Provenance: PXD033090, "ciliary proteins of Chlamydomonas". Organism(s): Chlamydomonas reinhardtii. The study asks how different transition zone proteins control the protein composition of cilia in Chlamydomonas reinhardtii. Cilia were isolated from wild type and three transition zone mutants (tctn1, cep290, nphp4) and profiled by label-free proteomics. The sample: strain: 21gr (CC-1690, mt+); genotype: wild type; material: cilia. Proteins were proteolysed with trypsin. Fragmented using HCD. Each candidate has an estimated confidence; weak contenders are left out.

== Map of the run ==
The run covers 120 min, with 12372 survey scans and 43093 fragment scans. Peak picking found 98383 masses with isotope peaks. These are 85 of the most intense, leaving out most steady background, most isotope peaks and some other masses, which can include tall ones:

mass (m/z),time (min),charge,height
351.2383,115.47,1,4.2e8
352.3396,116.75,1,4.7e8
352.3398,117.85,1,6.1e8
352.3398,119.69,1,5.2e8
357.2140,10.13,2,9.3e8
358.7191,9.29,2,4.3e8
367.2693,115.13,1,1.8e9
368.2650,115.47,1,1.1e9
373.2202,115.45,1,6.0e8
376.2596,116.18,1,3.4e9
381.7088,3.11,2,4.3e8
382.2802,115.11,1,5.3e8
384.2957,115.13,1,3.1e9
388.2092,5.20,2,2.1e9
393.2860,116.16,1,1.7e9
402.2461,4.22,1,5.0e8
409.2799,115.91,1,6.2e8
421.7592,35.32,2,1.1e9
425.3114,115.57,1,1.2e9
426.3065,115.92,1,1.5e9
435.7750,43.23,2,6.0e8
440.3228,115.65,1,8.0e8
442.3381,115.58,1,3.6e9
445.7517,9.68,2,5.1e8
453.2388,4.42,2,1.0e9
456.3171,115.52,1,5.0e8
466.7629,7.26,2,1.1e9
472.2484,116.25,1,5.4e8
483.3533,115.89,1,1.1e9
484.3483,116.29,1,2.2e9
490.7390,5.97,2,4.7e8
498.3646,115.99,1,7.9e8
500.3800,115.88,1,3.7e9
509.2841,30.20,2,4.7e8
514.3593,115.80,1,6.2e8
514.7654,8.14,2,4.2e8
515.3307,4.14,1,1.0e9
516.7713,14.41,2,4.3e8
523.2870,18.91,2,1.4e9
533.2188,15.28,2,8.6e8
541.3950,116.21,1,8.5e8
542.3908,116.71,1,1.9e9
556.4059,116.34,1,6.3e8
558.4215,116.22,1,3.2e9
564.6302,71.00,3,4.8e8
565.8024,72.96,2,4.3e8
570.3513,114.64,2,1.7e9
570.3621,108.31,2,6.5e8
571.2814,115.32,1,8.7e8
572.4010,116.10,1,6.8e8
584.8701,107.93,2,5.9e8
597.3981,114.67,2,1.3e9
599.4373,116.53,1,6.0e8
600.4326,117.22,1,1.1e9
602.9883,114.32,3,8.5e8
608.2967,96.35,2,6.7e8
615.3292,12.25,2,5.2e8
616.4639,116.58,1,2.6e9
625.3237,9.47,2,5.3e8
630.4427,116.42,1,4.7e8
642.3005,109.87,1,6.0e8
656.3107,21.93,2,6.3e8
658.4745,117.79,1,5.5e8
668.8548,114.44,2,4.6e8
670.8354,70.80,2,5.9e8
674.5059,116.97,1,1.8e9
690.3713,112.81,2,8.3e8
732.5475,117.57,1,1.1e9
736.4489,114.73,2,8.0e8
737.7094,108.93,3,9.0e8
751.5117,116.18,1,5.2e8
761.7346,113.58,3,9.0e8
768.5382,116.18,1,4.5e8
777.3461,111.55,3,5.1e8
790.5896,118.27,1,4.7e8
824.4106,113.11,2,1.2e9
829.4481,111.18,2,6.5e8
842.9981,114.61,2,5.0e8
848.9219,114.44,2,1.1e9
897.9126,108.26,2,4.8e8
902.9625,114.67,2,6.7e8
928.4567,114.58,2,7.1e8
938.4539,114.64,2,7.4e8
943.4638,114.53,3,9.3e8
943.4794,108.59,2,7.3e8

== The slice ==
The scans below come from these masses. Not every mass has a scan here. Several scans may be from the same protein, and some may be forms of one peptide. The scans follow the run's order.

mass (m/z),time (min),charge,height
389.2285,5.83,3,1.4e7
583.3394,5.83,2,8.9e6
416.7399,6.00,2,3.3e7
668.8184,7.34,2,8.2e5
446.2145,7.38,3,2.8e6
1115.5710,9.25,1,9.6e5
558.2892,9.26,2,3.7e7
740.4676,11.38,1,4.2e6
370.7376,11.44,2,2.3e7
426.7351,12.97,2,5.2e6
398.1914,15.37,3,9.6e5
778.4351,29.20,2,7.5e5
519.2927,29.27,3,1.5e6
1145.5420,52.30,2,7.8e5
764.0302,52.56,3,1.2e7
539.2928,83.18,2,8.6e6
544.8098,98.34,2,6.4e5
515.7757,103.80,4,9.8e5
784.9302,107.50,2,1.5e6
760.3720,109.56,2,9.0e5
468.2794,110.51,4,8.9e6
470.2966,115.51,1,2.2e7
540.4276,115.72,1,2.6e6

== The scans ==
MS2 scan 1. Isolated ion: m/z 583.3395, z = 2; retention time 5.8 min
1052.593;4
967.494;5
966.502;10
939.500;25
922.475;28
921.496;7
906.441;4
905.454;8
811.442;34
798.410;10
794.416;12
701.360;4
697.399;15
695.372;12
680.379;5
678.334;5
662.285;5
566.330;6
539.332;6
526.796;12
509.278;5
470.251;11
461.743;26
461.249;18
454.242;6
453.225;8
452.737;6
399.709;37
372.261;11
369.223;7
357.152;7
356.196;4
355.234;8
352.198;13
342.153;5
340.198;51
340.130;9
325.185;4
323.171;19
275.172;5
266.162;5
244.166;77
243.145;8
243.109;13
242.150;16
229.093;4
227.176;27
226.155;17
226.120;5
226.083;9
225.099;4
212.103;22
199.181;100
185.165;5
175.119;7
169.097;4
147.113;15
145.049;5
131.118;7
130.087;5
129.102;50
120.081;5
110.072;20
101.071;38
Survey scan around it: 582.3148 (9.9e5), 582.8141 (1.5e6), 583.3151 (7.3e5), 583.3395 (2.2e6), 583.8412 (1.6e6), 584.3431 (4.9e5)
Ions assigned:
ion	m/z
y1	147.11
y2	244.17
y3	372.26
y6	697.40
y7	811.44
y8	939.50
y8^2	470.25
y9	1052.59
y9^2	526.80
b2	227.18
b3	355.23
b6	680.38
b7	794.42
y1-18	129.10
y1-17	130.09
y2-18	226.16
y5-17	566.33
y8-17	922.48
y8-17^2	461.74
a2	199.18
int(NP)	212.10
int(NN)	229.09
int(LQ)	242.15
int(QN)	243.11
int(NK)	243.15
int(PNK)	340.20
int(QNN)	357.15
int(NPNK)	454.24
imm. Q	101.07
Sequences that fit: {"LLQNNPNKPK": "99%"}
Source protein: Nucleoside diphosphate kinase 6 (CHLRE_16g654300v5, Q69B19)

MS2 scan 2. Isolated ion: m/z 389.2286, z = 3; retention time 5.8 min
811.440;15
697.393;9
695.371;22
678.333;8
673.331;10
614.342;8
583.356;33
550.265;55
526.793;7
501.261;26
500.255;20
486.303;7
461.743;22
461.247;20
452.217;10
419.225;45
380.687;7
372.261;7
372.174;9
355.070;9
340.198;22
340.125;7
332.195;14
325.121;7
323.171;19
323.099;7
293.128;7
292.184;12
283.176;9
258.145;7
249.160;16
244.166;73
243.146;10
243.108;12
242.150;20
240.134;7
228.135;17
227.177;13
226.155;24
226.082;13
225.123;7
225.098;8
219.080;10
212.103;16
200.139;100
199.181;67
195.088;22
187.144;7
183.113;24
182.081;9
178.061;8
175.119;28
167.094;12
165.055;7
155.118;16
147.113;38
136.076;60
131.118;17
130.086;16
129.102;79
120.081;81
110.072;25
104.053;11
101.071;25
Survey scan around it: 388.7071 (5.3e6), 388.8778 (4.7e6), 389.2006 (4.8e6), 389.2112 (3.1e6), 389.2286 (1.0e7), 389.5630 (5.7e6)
Same neutral mass as scan 1, at another charge and at about the same time. Recurring here: scan 1's b2, y1, y2, y3, y6, y7 and y9^2.
Ions assigned:
ion	m/z
y1	147.11
y2	244.17
y3	372.26
y4	486.30
y5	583.36
y5^2	292.18
y6	697.39
y7	811.44
y9^2	526.79
b2	227.18
y1-18	129.10
y1-17	130.09
y2-18	226.16
y8-17^2	461.74
a2	199.18
int(PNK)	340.20
imm. Q	101.07
Sequences that fit: {"LLQNNPNKPK": "99%"}
Source protein: Nucleoside diphosphate kinase 6 (CHLRE_16g654300v5, Q69B19)

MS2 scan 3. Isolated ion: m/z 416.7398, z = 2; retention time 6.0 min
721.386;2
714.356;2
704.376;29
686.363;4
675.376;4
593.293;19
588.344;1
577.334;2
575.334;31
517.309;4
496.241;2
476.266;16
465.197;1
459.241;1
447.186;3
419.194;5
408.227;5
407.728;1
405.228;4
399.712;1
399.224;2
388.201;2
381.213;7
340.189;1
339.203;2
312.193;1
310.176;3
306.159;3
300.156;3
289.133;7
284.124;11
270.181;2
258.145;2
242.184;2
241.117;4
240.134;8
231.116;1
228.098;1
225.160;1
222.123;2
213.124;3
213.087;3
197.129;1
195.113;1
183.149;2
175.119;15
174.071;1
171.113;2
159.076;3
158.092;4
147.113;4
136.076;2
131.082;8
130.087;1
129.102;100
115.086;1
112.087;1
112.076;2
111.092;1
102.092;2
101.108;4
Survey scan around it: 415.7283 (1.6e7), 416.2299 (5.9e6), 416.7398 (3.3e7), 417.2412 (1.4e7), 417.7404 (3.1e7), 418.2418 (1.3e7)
Ions assigned:
ion	m/z
y1	175.12
y2	306.16
y3	405.23
y4	476.27
y5	575.33
y6	704.38
b2	258.15
y1-17	158.09
y2-17	289.13
y3-17	388.20
y4-17	459.24
y6-18	686.36
b2-18	240.13
b2-17	241.12
b3-18	339.20
b3-17	340.19
a1	101.11
parent-17^2	408.23
int(VAV)	270.18
int(EVA)	300.16
int(EVAV)	399.22
imm. R-17	112.09
Sequences that fit: {"KEVAVMR": "99%"}
Source protein: Nucleoside diphosphate kinase 6 (CHLRE_16g654300v5, Q69B19)

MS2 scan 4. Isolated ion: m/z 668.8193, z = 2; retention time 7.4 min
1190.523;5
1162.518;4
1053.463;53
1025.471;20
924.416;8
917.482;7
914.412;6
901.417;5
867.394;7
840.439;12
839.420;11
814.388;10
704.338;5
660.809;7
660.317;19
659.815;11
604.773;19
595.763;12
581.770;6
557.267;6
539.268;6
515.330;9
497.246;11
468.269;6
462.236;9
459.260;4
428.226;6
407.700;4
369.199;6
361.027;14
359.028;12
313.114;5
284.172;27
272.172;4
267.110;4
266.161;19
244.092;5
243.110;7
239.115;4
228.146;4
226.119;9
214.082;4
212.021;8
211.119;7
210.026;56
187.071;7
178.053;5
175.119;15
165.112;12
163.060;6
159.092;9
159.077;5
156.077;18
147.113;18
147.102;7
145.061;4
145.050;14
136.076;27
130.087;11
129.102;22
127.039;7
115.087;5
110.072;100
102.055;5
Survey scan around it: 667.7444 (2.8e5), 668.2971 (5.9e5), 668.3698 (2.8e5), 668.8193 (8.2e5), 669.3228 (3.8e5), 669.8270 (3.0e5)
Ions assigned:
ion	m/z
y1	147.11
y2	284.17
b2	228.15
b4	428.23
b5	557.27
b6	704.34
b7	867.39
b8	924.42
b9	1053.46
b10	1190.52
b10^2	595.76
y1-18	129.10
y1-17	130.09
y2-18	266.16
b2-17	211.12
a9	1025.47
parent-18^2	659.82
int(GE-28)	159.08
int(GE)	187.07
int(EH-28)	239.12
int(EH)	267.11
imm. E	102.06
imm. H	110.07
imm. Y	136.08
Sequences that fit: {"ARAEEFYGEHK": "99%"}
Source protein: Nucleoside diphosphate kinase 6 (CHLRE_16g654300v5, Q69B19)

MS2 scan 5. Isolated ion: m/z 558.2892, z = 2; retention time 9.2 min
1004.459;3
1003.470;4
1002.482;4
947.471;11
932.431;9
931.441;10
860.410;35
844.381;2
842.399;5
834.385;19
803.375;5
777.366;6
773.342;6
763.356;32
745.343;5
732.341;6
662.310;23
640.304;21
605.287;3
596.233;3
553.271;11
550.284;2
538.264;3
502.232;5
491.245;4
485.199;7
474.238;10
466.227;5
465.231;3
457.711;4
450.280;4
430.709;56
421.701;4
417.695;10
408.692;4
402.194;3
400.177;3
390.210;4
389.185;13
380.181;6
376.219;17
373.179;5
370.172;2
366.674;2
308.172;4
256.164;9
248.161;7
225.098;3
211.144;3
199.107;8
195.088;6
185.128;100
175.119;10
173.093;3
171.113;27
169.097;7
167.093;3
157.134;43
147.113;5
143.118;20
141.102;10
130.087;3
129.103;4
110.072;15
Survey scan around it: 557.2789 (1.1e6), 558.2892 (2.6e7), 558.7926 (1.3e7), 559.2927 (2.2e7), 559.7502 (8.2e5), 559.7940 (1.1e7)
Ions assigned:
ion	m/z
y1	147.11
y2	248.16
y4	376.22
y5	491.25
y6	605.29
y7	662.31
y8	763.36
y9	860.41
y9^2	430.71
y10	931.44
y10^2	466.23
y11	1002.48
b2	185.13
b3	256.16
y1-18	129.10
y1-17	130.09
y8-18	745.34
y8-18^2	373.18
y9-18	842.40
y9-18^2	421.70
y10-17^2	457.71
a2	157.13
int(AP-28)	141.10
int(AP)	169.10
int(PT-28)	171.11
int(AT)	173.09
int(PT)	199.11
int(PTGN)	370.17
int(PTGND)	485.20
Sequences that fit: {"LAAPTGNDGATK": "99%"}
Source protein: Nucleoside diphosphate kinase 6 (CHLRE_16g654300v5, Q69B19)

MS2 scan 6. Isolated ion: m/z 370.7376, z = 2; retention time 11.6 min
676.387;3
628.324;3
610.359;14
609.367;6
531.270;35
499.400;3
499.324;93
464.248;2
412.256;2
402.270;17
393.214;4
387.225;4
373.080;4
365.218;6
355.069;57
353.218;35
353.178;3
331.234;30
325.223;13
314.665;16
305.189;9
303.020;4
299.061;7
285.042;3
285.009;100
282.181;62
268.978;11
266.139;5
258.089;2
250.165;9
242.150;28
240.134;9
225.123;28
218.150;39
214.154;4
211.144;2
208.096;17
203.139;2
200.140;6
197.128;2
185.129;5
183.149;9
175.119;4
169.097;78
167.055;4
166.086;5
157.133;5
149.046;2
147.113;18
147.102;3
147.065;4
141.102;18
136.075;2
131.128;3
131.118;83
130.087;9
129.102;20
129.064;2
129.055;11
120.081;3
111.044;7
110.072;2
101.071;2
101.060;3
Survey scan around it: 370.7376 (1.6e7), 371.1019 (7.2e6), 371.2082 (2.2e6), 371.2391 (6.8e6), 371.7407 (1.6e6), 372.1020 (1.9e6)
Ions assigned:
ion	m/z
y1	147.11
y2	218.15
y3	331.23
y4	402.27
y5	499.32
y5^2	250.17
b2	242.15
y1-18	129.10
y1-17	130.09
y2-18	200.14
y6-17	610.36
b2-17	225.12
b4-17	393.21
a2	214.15
int(PAL)	282.18
int(PALA)	353.22
imm. Q	101.07
Sequences that fit: {"IQPALAK": "98%"}
Source protein: Nucleoside diphosphate kinase 6 (CHLRE_16g654300v5, Q69B19)

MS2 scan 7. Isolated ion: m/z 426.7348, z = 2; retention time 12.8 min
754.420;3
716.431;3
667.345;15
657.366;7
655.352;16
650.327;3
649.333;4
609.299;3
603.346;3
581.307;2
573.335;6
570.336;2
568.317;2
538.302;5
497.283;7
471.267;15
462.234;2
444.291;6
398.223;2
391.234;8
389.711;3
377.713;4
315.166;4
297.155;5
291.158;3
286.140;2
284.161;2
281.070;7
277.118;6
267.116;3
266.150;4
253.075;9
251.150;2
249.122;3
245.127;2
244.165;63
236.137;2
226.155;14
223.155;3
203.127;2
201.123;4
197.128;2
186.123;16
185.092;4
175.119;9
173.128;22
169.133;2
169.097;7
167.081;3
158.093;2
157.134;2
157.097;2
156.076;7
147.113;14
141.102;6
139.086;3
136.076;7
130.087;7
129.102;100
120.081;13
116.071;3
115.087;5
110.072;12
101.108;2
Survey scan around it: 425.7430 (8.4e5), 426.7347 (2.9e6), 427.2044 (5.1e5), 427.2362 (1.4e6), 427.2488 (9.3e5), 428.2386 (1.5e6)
Ions assigned:
ion	m/z
y1	147.11
y2	244.17
y3	391.23
y4	538.30
y5	667.35
y6^2	398.22
b2	186.12
b3	315.17
b4	462.23
b5	609.30
y1-18	129.10
y1-17	130.09
y2-18	226.16
y5-18	649.33
y6-17^2	389.71
b2-17	169.10
b3-18	297.16
a5	581.31
imm. K	101.11
imm. F	120.08
Sequences that fit: {"GKEFFPK": "99%"}
Source protein: Nucleoside diphosphate kinase 6 (CHLRE_16g654300v5, Q69B19)

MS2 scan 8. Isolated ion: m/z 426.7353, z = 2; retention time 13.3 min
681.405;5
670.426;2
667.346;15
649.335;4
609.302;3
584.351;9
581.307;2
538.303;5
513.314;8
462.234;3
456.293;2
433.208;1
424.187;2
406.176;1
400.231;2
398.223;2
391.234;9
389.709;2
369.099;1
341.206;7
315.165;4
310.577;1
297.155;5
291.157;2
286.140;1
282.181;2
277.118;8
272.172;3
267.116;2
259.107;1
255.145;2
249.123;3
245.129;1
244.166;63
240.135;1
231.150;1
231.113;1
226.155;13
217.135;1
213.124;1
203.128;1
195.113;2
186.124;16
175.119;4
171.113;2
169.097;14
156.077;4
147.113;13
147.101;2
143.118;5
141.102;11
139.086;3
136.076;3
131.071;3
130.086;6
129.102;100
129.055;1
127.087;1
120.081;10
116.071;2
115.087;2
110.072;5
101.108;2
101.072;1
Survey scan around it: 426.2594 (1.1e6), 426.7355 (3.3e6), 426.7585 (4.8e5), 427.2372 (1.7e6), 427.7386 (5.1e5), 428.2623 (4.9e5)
The same precursor as scan 7. The peaks in common include that scan's b4, b5, y1, y2, y3, y4, y5 and y6^2.
Ions assigned:
ion	m/z
y1	147.11
y2	244.17
y3	391.23
y4	538.30
y5	667.35
y6^2	398.22
b2	186.12
b3	315.17
b4	462.23
b5	609.30
y1-18	129.10
y1-17	130.09
y2-18	226.16
y5-18	649.34
y6-17^2	389.71
b2-17	169.10
b3-18	297.16
a5	581.31
int(FP-28)	217.14
int(FP)	245.13
int(EF-28)	249.12
int(EF-18)	259.11
int(EF)	277.12
int(EFF-18)	406.18
int(EFF)	424.19
imm. K	101.11
imm. F	120.08
Sequences that fit: {"GKEFFPK": "99%"}
Source protein: Nucleoside diphosphate kinase 6 (CHLRE_16g654300v5, Q69B19)
Another precursor seems to contribute: VAPAIQPR (2+, m/z 426.26): b2 171.11, y1 175.12, y2 272.17, y3 400.23, y4 513.31, y5 584.35, y6 681.41

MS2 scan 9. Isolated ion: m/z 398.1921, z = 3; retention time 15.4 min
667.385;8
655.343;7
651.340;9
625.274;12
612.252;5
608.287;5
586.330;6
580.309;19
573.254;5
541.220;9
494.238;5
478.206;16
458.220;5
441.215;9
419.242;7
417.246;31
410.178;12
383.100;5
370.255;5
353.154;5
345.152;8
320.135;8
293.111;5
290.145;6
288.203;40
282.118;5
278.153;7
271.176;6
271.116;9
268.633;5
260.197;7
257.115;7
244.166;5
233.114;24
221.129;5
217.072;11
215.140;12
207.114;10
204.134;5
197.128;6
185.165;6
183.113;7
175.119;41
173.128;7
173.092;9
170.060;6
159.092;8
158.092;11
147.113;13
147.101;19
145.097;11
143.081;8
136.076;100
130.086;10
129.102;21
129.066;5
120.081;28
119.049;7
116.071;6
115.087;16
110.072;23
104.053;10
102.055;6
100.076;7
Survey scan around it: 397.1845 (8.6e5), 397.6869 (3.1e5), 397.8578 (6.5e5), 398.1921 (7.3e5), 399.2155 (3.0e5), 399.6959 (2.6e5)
Ions assigned:
ion	m/z
y1	175.12
y2	288.20
y3	417.25
y4	580.31
y5	651.34
b3	282.12
b4	353.15
b5	410.18
b6	541.22
b6^2	271.12
b7	612.25
y1-17	158.09
y2-17	271.18
int(AG)	129.07
int(YE)	293.11
imm. E	102.06
imm. M	104.05
imm. H	110.07
imm. Y	136.08
Sequences that fit: {"SGHAGMAYEIR picked at isotope +1": "99%"}
Source protein: UBX domain-containing protein (CHLRE_06g293900v5, A0A2K3DQG3)

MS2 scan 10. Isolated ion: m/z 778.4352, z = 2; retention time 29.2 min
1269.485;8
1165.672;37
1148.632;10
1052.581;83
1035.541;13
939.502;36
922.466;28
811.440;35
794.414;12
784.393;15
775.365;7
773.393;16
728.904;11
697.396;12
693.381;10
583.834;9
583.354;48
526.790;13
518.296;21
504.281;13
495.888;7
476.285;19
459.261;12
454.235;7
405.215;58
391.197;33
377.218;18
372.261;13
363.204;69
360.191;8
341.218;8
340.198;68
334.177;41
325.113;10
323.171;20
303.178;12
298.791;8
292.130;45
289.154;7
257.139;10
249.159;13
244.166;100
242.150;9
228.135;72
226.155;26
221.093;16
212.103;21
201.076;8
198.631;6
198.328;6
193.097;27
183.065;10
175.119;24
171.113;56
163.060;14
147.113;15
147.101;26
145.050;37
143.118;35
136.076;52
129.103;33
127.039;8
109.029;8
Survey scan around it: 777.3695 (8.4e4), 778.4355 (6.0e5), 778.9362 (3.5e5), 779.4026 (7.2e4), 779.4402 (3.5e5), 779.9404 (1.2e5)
Compared with scan 1, this peptide measures about 390.19 Da heavier. The peaks in common include scan 1's y1, y2, y3, y6, y7, y8, y9 and y9^2.
Ions assigned:
ion	m/z
y1	147.11
y2	244.17
y3	372.26
y5	583.35
y6	697.40
y7	811.44
y8	939.50
y9	1052.58
y9^2	526.79
y10	1165.67
y12^2	693.38
y13^2	728.90
b2	171.11
b3	228.14
b4	391.20
b5	504.28
y1-18	129.10
y2-18	226.16
y7-17	794.41
y8-17	922.47
y10-17	1148.63
a2	143.12
a4	363.20
a5	476.29
int(GY-28)	193.10
int(NP)	212.10
int(GY)	221.09
int(LQ)	242.15
int(AGY)	292.13
int(GYL)	334.18
int(PNK)	340.20
int(AGYL)	405.22
int(YLLQ)	518.30
imm. Y	136.08
Sequences that fit: {"VAGYLLQNNPNKPK": "99%"}
Source protein: Nucleoside diphosphate kinase 6 (CHLRE_16g654300v5, Q69B19)

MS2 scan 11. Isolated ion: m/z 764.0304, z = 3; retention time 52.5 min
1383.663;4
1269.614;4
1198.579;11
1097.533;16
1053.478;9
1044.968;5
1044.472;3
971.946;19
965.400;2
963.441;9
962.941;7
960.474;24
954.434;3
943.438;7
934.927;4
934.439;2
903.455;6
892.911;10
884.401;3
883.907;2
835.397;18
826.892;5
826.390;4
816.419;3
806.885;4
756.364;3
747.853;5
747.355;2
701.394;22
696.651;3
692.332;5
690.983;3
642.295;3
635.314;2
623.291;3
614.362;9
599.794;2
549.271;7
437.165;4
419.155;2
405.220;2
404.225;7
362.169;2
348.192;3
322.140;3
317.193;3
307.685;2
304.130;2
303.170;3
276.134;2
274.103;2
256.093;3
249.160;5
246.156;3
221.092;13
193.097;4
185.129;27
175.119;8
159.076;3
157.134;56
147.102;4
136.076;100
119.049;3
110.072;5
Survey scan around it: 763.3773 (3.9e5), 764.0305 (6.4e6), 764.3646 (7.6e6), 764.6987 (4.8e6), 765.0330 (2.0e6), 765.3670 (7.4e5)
Ions assigned:
ion	m/z
y1	175.12
y2	246.16
y3	317.19
y4	404.23
y6	614.36
y6^2	307.69
y7	701.39
y8	816.42
y9	903.46
y10	960.47
y11	1097.53
y11^2	549.27
y12	1198.58
y12^2	599.79
y13	1269.61
y13^2	635.31
y14	1383.66
y14^2	692.33
y15^2	756.36
y16^2	806.89
y17^2	835.40
y18^2	892.91
y19^2	943.44
y20^2	971.95
y21^2	1053.48
b2	185.13
b3	348.19
y15-18^2	747.36
y15-17^2	747.85
y17-18^2	826.39
y17-17^2	826.89
y18-18^2	883.91
y18-17^2	884.40
y19-18^2	934.44
y20-18^2	962.94
y20-17^2	963.44
y21-18^2	1044.47
y21-17^2	1044.97
b19-18^2	934.93
a2	157.13
int(GT)	159.08
int(YG-28)	193.10
int(YG)	221.09
int(GTD-18)	256.09
int(GTD)	274.10
int(YGT-18)	304.13
int(YGT)	322.14
int(YGTD)	437.17
imm. H	110.07
imm. Y	136.08
Sequences that fit: {"ALYGTDGTQNATHGSDSPISAAR": "99%"}
Source protein: Nucleoside diphosphate kinase 6 (CHLRE_16g654300v5, Q69B19)

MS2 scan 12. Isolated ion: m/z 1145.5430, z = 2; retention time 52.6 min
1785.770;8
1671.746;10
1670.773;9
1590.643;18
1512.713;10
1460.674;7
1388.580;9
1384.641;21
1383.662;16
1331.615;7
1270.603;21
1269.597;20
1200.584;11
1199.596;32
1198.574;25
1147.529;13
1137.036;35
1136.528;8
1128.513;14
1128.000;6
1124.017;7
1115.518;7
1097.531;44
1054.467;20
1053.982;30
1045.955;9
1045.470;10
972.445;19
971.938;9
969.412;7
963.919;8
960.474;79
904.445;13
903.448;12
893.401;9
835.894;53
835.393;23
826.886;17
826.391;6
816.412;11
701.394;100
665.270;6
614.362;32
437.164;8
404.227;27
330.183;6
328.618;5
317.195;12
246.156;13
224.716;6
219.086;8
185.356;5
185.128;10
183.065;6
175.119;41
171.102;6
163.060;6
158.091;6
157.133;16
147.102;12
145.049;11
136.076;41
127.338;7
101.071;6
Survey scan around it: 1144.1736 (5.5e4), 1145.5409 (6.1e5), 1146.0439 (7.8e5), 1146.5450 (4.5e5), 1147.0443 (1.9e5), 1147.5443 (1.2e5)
The same neutral mass as scan 11, at another charge and at about the same time. The peaks in common include scan 11's y9, y10, y11, y12, y13, y14, y17^2 and y20^2.
Ions assigned:
ion	m/z
y1	175.12
y2	246.16
y3	317.20
y4	404.23
y6	614.36
y7	701.39
y8	816.41
y9	903.45
y10	960.47
y11	1097.53
y12	1198.57
y13	1269.60
y14	1383.66
y17^2	835.39
y20^2	971.94
b2	185.13
y1-17	158.09
y17-18^2	826.39
y17-17^2	826.89
b3-18	330.18
a2	157.13
parent-18^2	1136.53
parent-17^2	1137.04
int(YGTD)	437.16
imm. Q	101.07
imm. Y	136.08
y9 M+1	904.45
y20^2 M+1	972.45
y13 M+1	1270.60
Sequences that fit: {"ALYGTDGTQNATHGSDSPISAAR": "99%"}
Source protein: Nucleoside diphosphate kinase 6 (CHLRE_16g654300v5, Q69B19)

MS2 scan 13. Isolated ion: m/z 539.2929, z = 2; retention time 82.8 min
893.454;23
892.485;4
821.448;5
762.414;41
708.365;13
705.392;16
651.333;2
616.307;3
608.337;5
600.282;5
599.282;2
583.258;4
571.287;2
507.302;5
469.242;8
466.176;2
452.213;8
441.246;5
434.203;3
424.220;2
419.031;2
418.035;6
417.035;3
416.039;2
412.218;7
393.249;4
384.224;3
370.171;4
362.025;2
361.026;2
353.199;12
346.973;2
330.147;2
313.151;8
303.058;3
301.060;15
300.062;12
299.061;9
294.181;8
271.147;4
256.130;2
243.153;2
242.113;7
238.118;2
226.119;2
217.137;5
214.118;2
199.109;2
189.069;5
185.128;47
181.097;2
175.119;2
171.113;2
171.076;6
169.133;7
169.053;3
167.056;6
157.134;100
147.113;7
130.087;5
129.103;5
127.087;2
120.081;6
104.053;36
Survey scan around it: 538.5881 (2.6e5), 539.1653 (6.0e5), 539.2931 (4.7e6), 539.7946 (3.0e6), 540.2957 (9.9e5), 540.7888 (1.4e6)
Ions assigned:
ion	m/z
y1	147.11
y2	294.18
y3	393.25
y5	608.34
y6	705.39
y6^2	353.20
y7	762.41
y8	893.45
b2	185.13
b6	571.29
y1-18	129.10
y1-17	130.09
a2	157.13
int(PT-28)	171.11
int(PT-18)	181.10
int(MG)	189.07
int(PT)	199.11
int(NV)	214.12
int(GPT-18)	238.12
int(GPT)	256.13
int(PTN)	313.15
int(GPTN)	370.17
int(PTNV)	412.22
imm. M	104.05
imm. F	120.08
Sequences that fit: {"ALMGPTNVFK": "99%"}
Source protein: Nucleoside diphosphate kinase 6 (CHLRE_16g654300v5, Q69B19)

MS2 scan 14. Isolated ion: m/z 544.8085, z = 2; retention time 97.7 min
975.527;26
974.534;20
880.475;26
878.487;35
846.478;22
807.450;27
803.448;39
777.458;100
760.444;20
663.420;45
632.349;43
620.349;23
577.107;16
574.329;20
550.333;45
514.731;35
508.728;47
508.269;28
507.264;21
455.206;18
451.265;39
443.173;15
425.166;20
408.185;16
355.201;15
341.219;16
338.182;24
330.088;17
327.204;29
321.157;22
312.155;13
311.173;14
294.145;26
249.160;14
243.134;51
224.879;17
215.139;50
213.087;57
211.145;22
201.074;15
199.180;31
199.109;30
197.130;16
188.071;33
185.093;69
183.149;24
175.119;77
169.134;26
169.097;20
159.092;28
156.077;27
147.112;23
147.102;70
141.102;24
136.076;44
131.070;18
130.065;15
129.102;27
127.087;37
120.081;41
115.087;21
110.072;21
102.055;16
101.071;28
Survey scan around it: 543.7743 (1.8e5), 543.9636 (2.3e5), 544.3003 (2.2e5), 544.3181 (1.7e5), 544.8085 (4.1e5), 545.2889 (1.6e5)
Ions assigned:
ion	m/z
y1	175.12
y2	338.18
y3	451.27
y4	550.33
y5	663.42
y6	777.46
b2	213.09
b3	312.16
y2-17	321.16
y6-17	760.44
b3-18	294.15
b4-18	408.19
b6-18	620.35
a2	185.09
int(PVN)	311.17
int(VNL)	327.20
imm. Y	136.08
Sequences that fit: {"DPVNLVIYR": "99%"}
Source protein: UBX domain-containing protein (CHLRE_06g293900v5, A0A2K3DQG3)

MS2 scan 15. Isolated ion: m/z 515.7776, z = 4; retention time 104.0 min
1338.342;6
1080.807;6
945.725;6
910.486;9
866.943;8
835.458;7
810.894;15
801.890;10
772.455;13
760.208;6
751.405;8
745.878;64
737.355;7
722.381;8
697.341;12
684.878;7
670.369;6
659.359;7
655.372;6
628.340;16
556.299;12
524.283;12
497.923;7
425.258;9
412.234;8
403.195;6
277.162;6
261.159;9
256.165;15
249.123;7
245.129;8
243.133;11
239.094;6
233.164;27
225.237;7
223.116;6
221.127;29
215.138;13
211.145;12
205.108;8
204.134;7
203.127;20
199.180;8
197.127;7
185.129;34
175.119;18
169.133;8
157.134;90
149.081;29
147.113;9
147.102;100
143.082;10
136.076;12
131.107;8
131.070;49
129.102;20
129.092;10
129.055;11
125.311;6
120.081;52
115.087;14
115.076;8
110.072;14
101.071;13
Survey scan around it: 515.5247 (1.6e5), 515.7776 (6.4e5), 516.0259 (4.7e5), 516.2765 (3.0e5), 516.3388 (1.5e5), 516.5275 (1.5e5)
Ions assigned:
ion	m/z
y1	175.12
y3	425.26
y4	556.30
y5	655.37
y7^2	412.23
y8	910.49
y12^2	697.34
y13^2	745.88
y15^2	866.94
b2	185.13
b3	256.17
y13-17^2	737.36
y14-17^2	801.89
a2	157.13
imm. H	110.07
Sequences that fit: {"ALAALEPPRDDSPAVMHLR picked at isotope +1": "99%"}
Source protein: UBX domain-containing protein (CHLRE_06g293900v5, A0A2K3DQG3)

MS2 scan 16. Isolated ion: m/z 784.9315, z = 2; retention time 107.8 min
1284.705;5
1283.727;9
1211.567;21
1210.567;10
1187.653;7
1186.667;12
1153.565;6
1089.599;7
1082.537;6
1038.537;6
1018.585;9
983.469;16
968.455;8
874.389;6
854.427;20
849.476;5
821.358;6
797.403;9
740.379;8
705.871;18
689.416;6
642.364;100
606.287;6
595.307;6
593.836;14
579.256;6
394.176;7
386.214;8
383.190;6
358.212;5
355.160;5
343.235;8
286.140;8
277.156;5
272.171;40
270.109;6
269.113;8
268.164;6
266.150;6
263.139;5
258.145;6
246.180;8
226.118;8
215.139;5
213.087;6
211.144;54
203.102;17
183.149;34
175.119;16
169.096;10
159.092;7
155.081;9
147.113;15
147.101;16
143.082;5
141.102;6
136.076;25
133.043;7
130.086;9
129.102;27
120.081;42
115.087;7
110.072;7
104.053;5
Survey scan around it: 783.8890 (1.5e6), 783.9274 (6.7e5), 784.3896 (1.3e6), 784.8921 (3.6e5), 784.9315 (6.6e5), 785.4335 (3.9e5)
Ions assigned:
ion	m/z
y1	147.11
y2	246.18
y6	689.42
y9	1018.59
y10	1089.60
y11	1186.67
y11^2	593.84
y12	1283.73
y12^2	642.36
b3	286.14
b4	383.19
b11	1082.54
y1-18	129.10
y1-17	130.09
a3	258.15
int(PPA)	266.15
int(GLP)	268.16
int(PPATEV)	595.31
Sequences that fit: {"DGLPPATEVTTLQVK": "99%"}
Source protein: UBX domain-containing protein (CHLRE_06g293900v5, A0A2K3DQG3)

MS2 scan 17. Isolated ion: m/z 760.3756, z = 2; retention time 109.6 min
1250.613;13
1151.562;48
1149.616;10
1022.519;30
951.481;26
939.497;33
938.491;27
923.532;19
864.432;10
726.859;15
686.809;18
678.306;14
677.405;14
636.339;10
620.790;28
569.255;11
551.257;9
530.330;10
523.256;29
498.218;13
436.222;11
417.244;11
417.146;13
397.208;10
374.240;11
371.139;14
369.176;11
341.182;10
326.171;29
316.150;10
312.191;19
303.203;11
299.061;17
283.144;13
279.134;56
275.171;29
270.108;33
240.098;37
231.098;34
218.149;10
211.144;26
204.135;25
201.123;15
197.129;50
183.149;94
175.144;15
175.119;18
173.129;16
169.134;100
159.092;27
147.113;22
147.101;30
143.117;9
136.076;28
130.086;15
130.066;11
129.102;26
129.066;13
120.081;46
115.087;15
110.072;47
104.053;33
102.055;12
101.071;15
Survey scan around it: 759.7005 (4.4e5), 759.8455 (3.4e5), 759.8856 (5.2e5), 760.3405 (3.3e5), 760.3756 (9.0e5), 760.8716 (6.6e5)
Ions assigned:
ion	m/z
y1	147.11
y2	218.15
y4	436.22
y5	523.26
y6	636.34
y9	951.48
y10	1022.52
y11	1151.56
b3	270.11
b4	369.18
b5	498.22
b6	569.26
y1-18	129.10
y1-17	130.09
y2-17	201.12
a4	341.18
int(SDL)	316.15
int(PVE)	326.17
int(PVEA)	397.21
imm. E	102.06
imm. M	104.05
Sequences that fit: {"GDPVEASDLISSMAK": "90%"}
Source protein: UBX domain-containing protein (CHLRE_06g293900v5, A0A2K3DQG3)

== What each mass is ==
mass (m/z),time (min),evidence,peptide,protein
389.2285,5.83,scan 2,LLQNNPNKPK,Nucleoside diphosphate kinase 6 (Q69B19)
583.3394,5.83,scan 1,LLQNNPNKPK,Nucleoside diphosphate kinase 6 (Q69B19)
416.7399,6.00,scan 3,KEVAVMR,Nucleoside diphosphate kinase 6 (Q69B19)
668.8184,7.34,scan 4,ARAEEFYGEHK,Nucleoside diphosphate kinase 6 (Q69B19)
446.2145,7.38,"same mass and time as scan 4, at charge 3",ARAEEFYGEHK,Nucleoside diphosphate kinase 6 (Q69B19)
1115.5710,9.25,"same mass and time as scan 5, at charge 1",LAAPTGNDGATK,Nucleoside diphosphate kinase 6 (Q69B19)
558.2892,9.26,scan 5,LAAPTGNDGATK,Nucleoside diphosphate kinase 6 (Q69B19)
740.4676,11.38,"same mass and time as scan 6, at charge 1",IQPALAK,Nucleoside diphosphate kinase 6 (Q69B19)
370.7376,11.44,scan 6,IQPALAK,Nucleoside diphosphate kinase 6 (Q69B19)
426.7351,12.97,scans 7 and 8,GKEFFPK,Nucleoside diphosphate kinase 6 (Q69B19)
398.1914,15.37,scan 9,SGHAGMAYEIR picked at isotope +1,UBX domain-containing protein (A0A2K3DQG3)
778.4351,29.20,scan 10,VAGYLLQNNPNKPK,Nucleoside diphosphate kinase 6 (Q69B19)
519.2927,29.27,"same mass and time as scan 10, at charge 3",VAGYLLQNNPNKPK,Nucleoside diphosphate kinase 6 (Q69B19)
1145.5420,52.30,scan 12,ALYGTDGTQNATHGSDSPISAAR,Nucleoside diphosphate kinase 6 (Q69B19)
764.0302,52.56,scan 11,ALYGTDGTQNATHGSDSPISAAR,Nucleoside diphosphate kinase 6 (Q69B19)
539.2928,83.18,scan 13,ALMGPTNVFK,Nucleoside diphosphate kinase 6 (Q69B19)
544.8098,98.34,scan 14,DPVNLVIYR,UBX domain-containing protein (A0A2K3DQG3)
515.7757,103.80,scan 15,ALAALEPPRDDSPAVMHLR picked at isotope +1,UBX domain-containing protein (A0A2K3DQG3)
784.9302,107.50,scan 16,DGLPPATEVTTLQVK,UBX domain-containing protein (A0A2K3DQG3)
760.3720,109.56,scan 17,GDPVEASDLISSMAK,UBX domain-containing protein (A0A2K3DQG3)
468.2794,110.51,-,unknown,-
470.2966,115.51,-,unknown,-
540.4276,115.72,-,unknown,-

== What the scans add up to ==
- Scans 1, 2, 3, 4, 5, 6, 7, 8, 10, 11, 12 and 13: 9 peptides of Nucleoside diphosphate kinase 6 (CHLRE_16g654300v5, Q69B19). These scans cover residues 46-63, 89-98, 109-131, 161-167, 188-201, 228-239 and 380-386 of its 586 residues.
- Scans 9, 14, 15, 16 and 17: 5 peptides of UBX domain-containing protein (CHLRE_06g293900v5, A0A2K3DQG3). These scans cover residues 68-82, 123-141, 410-418, 597-611 and 643-653 of its 684 residues.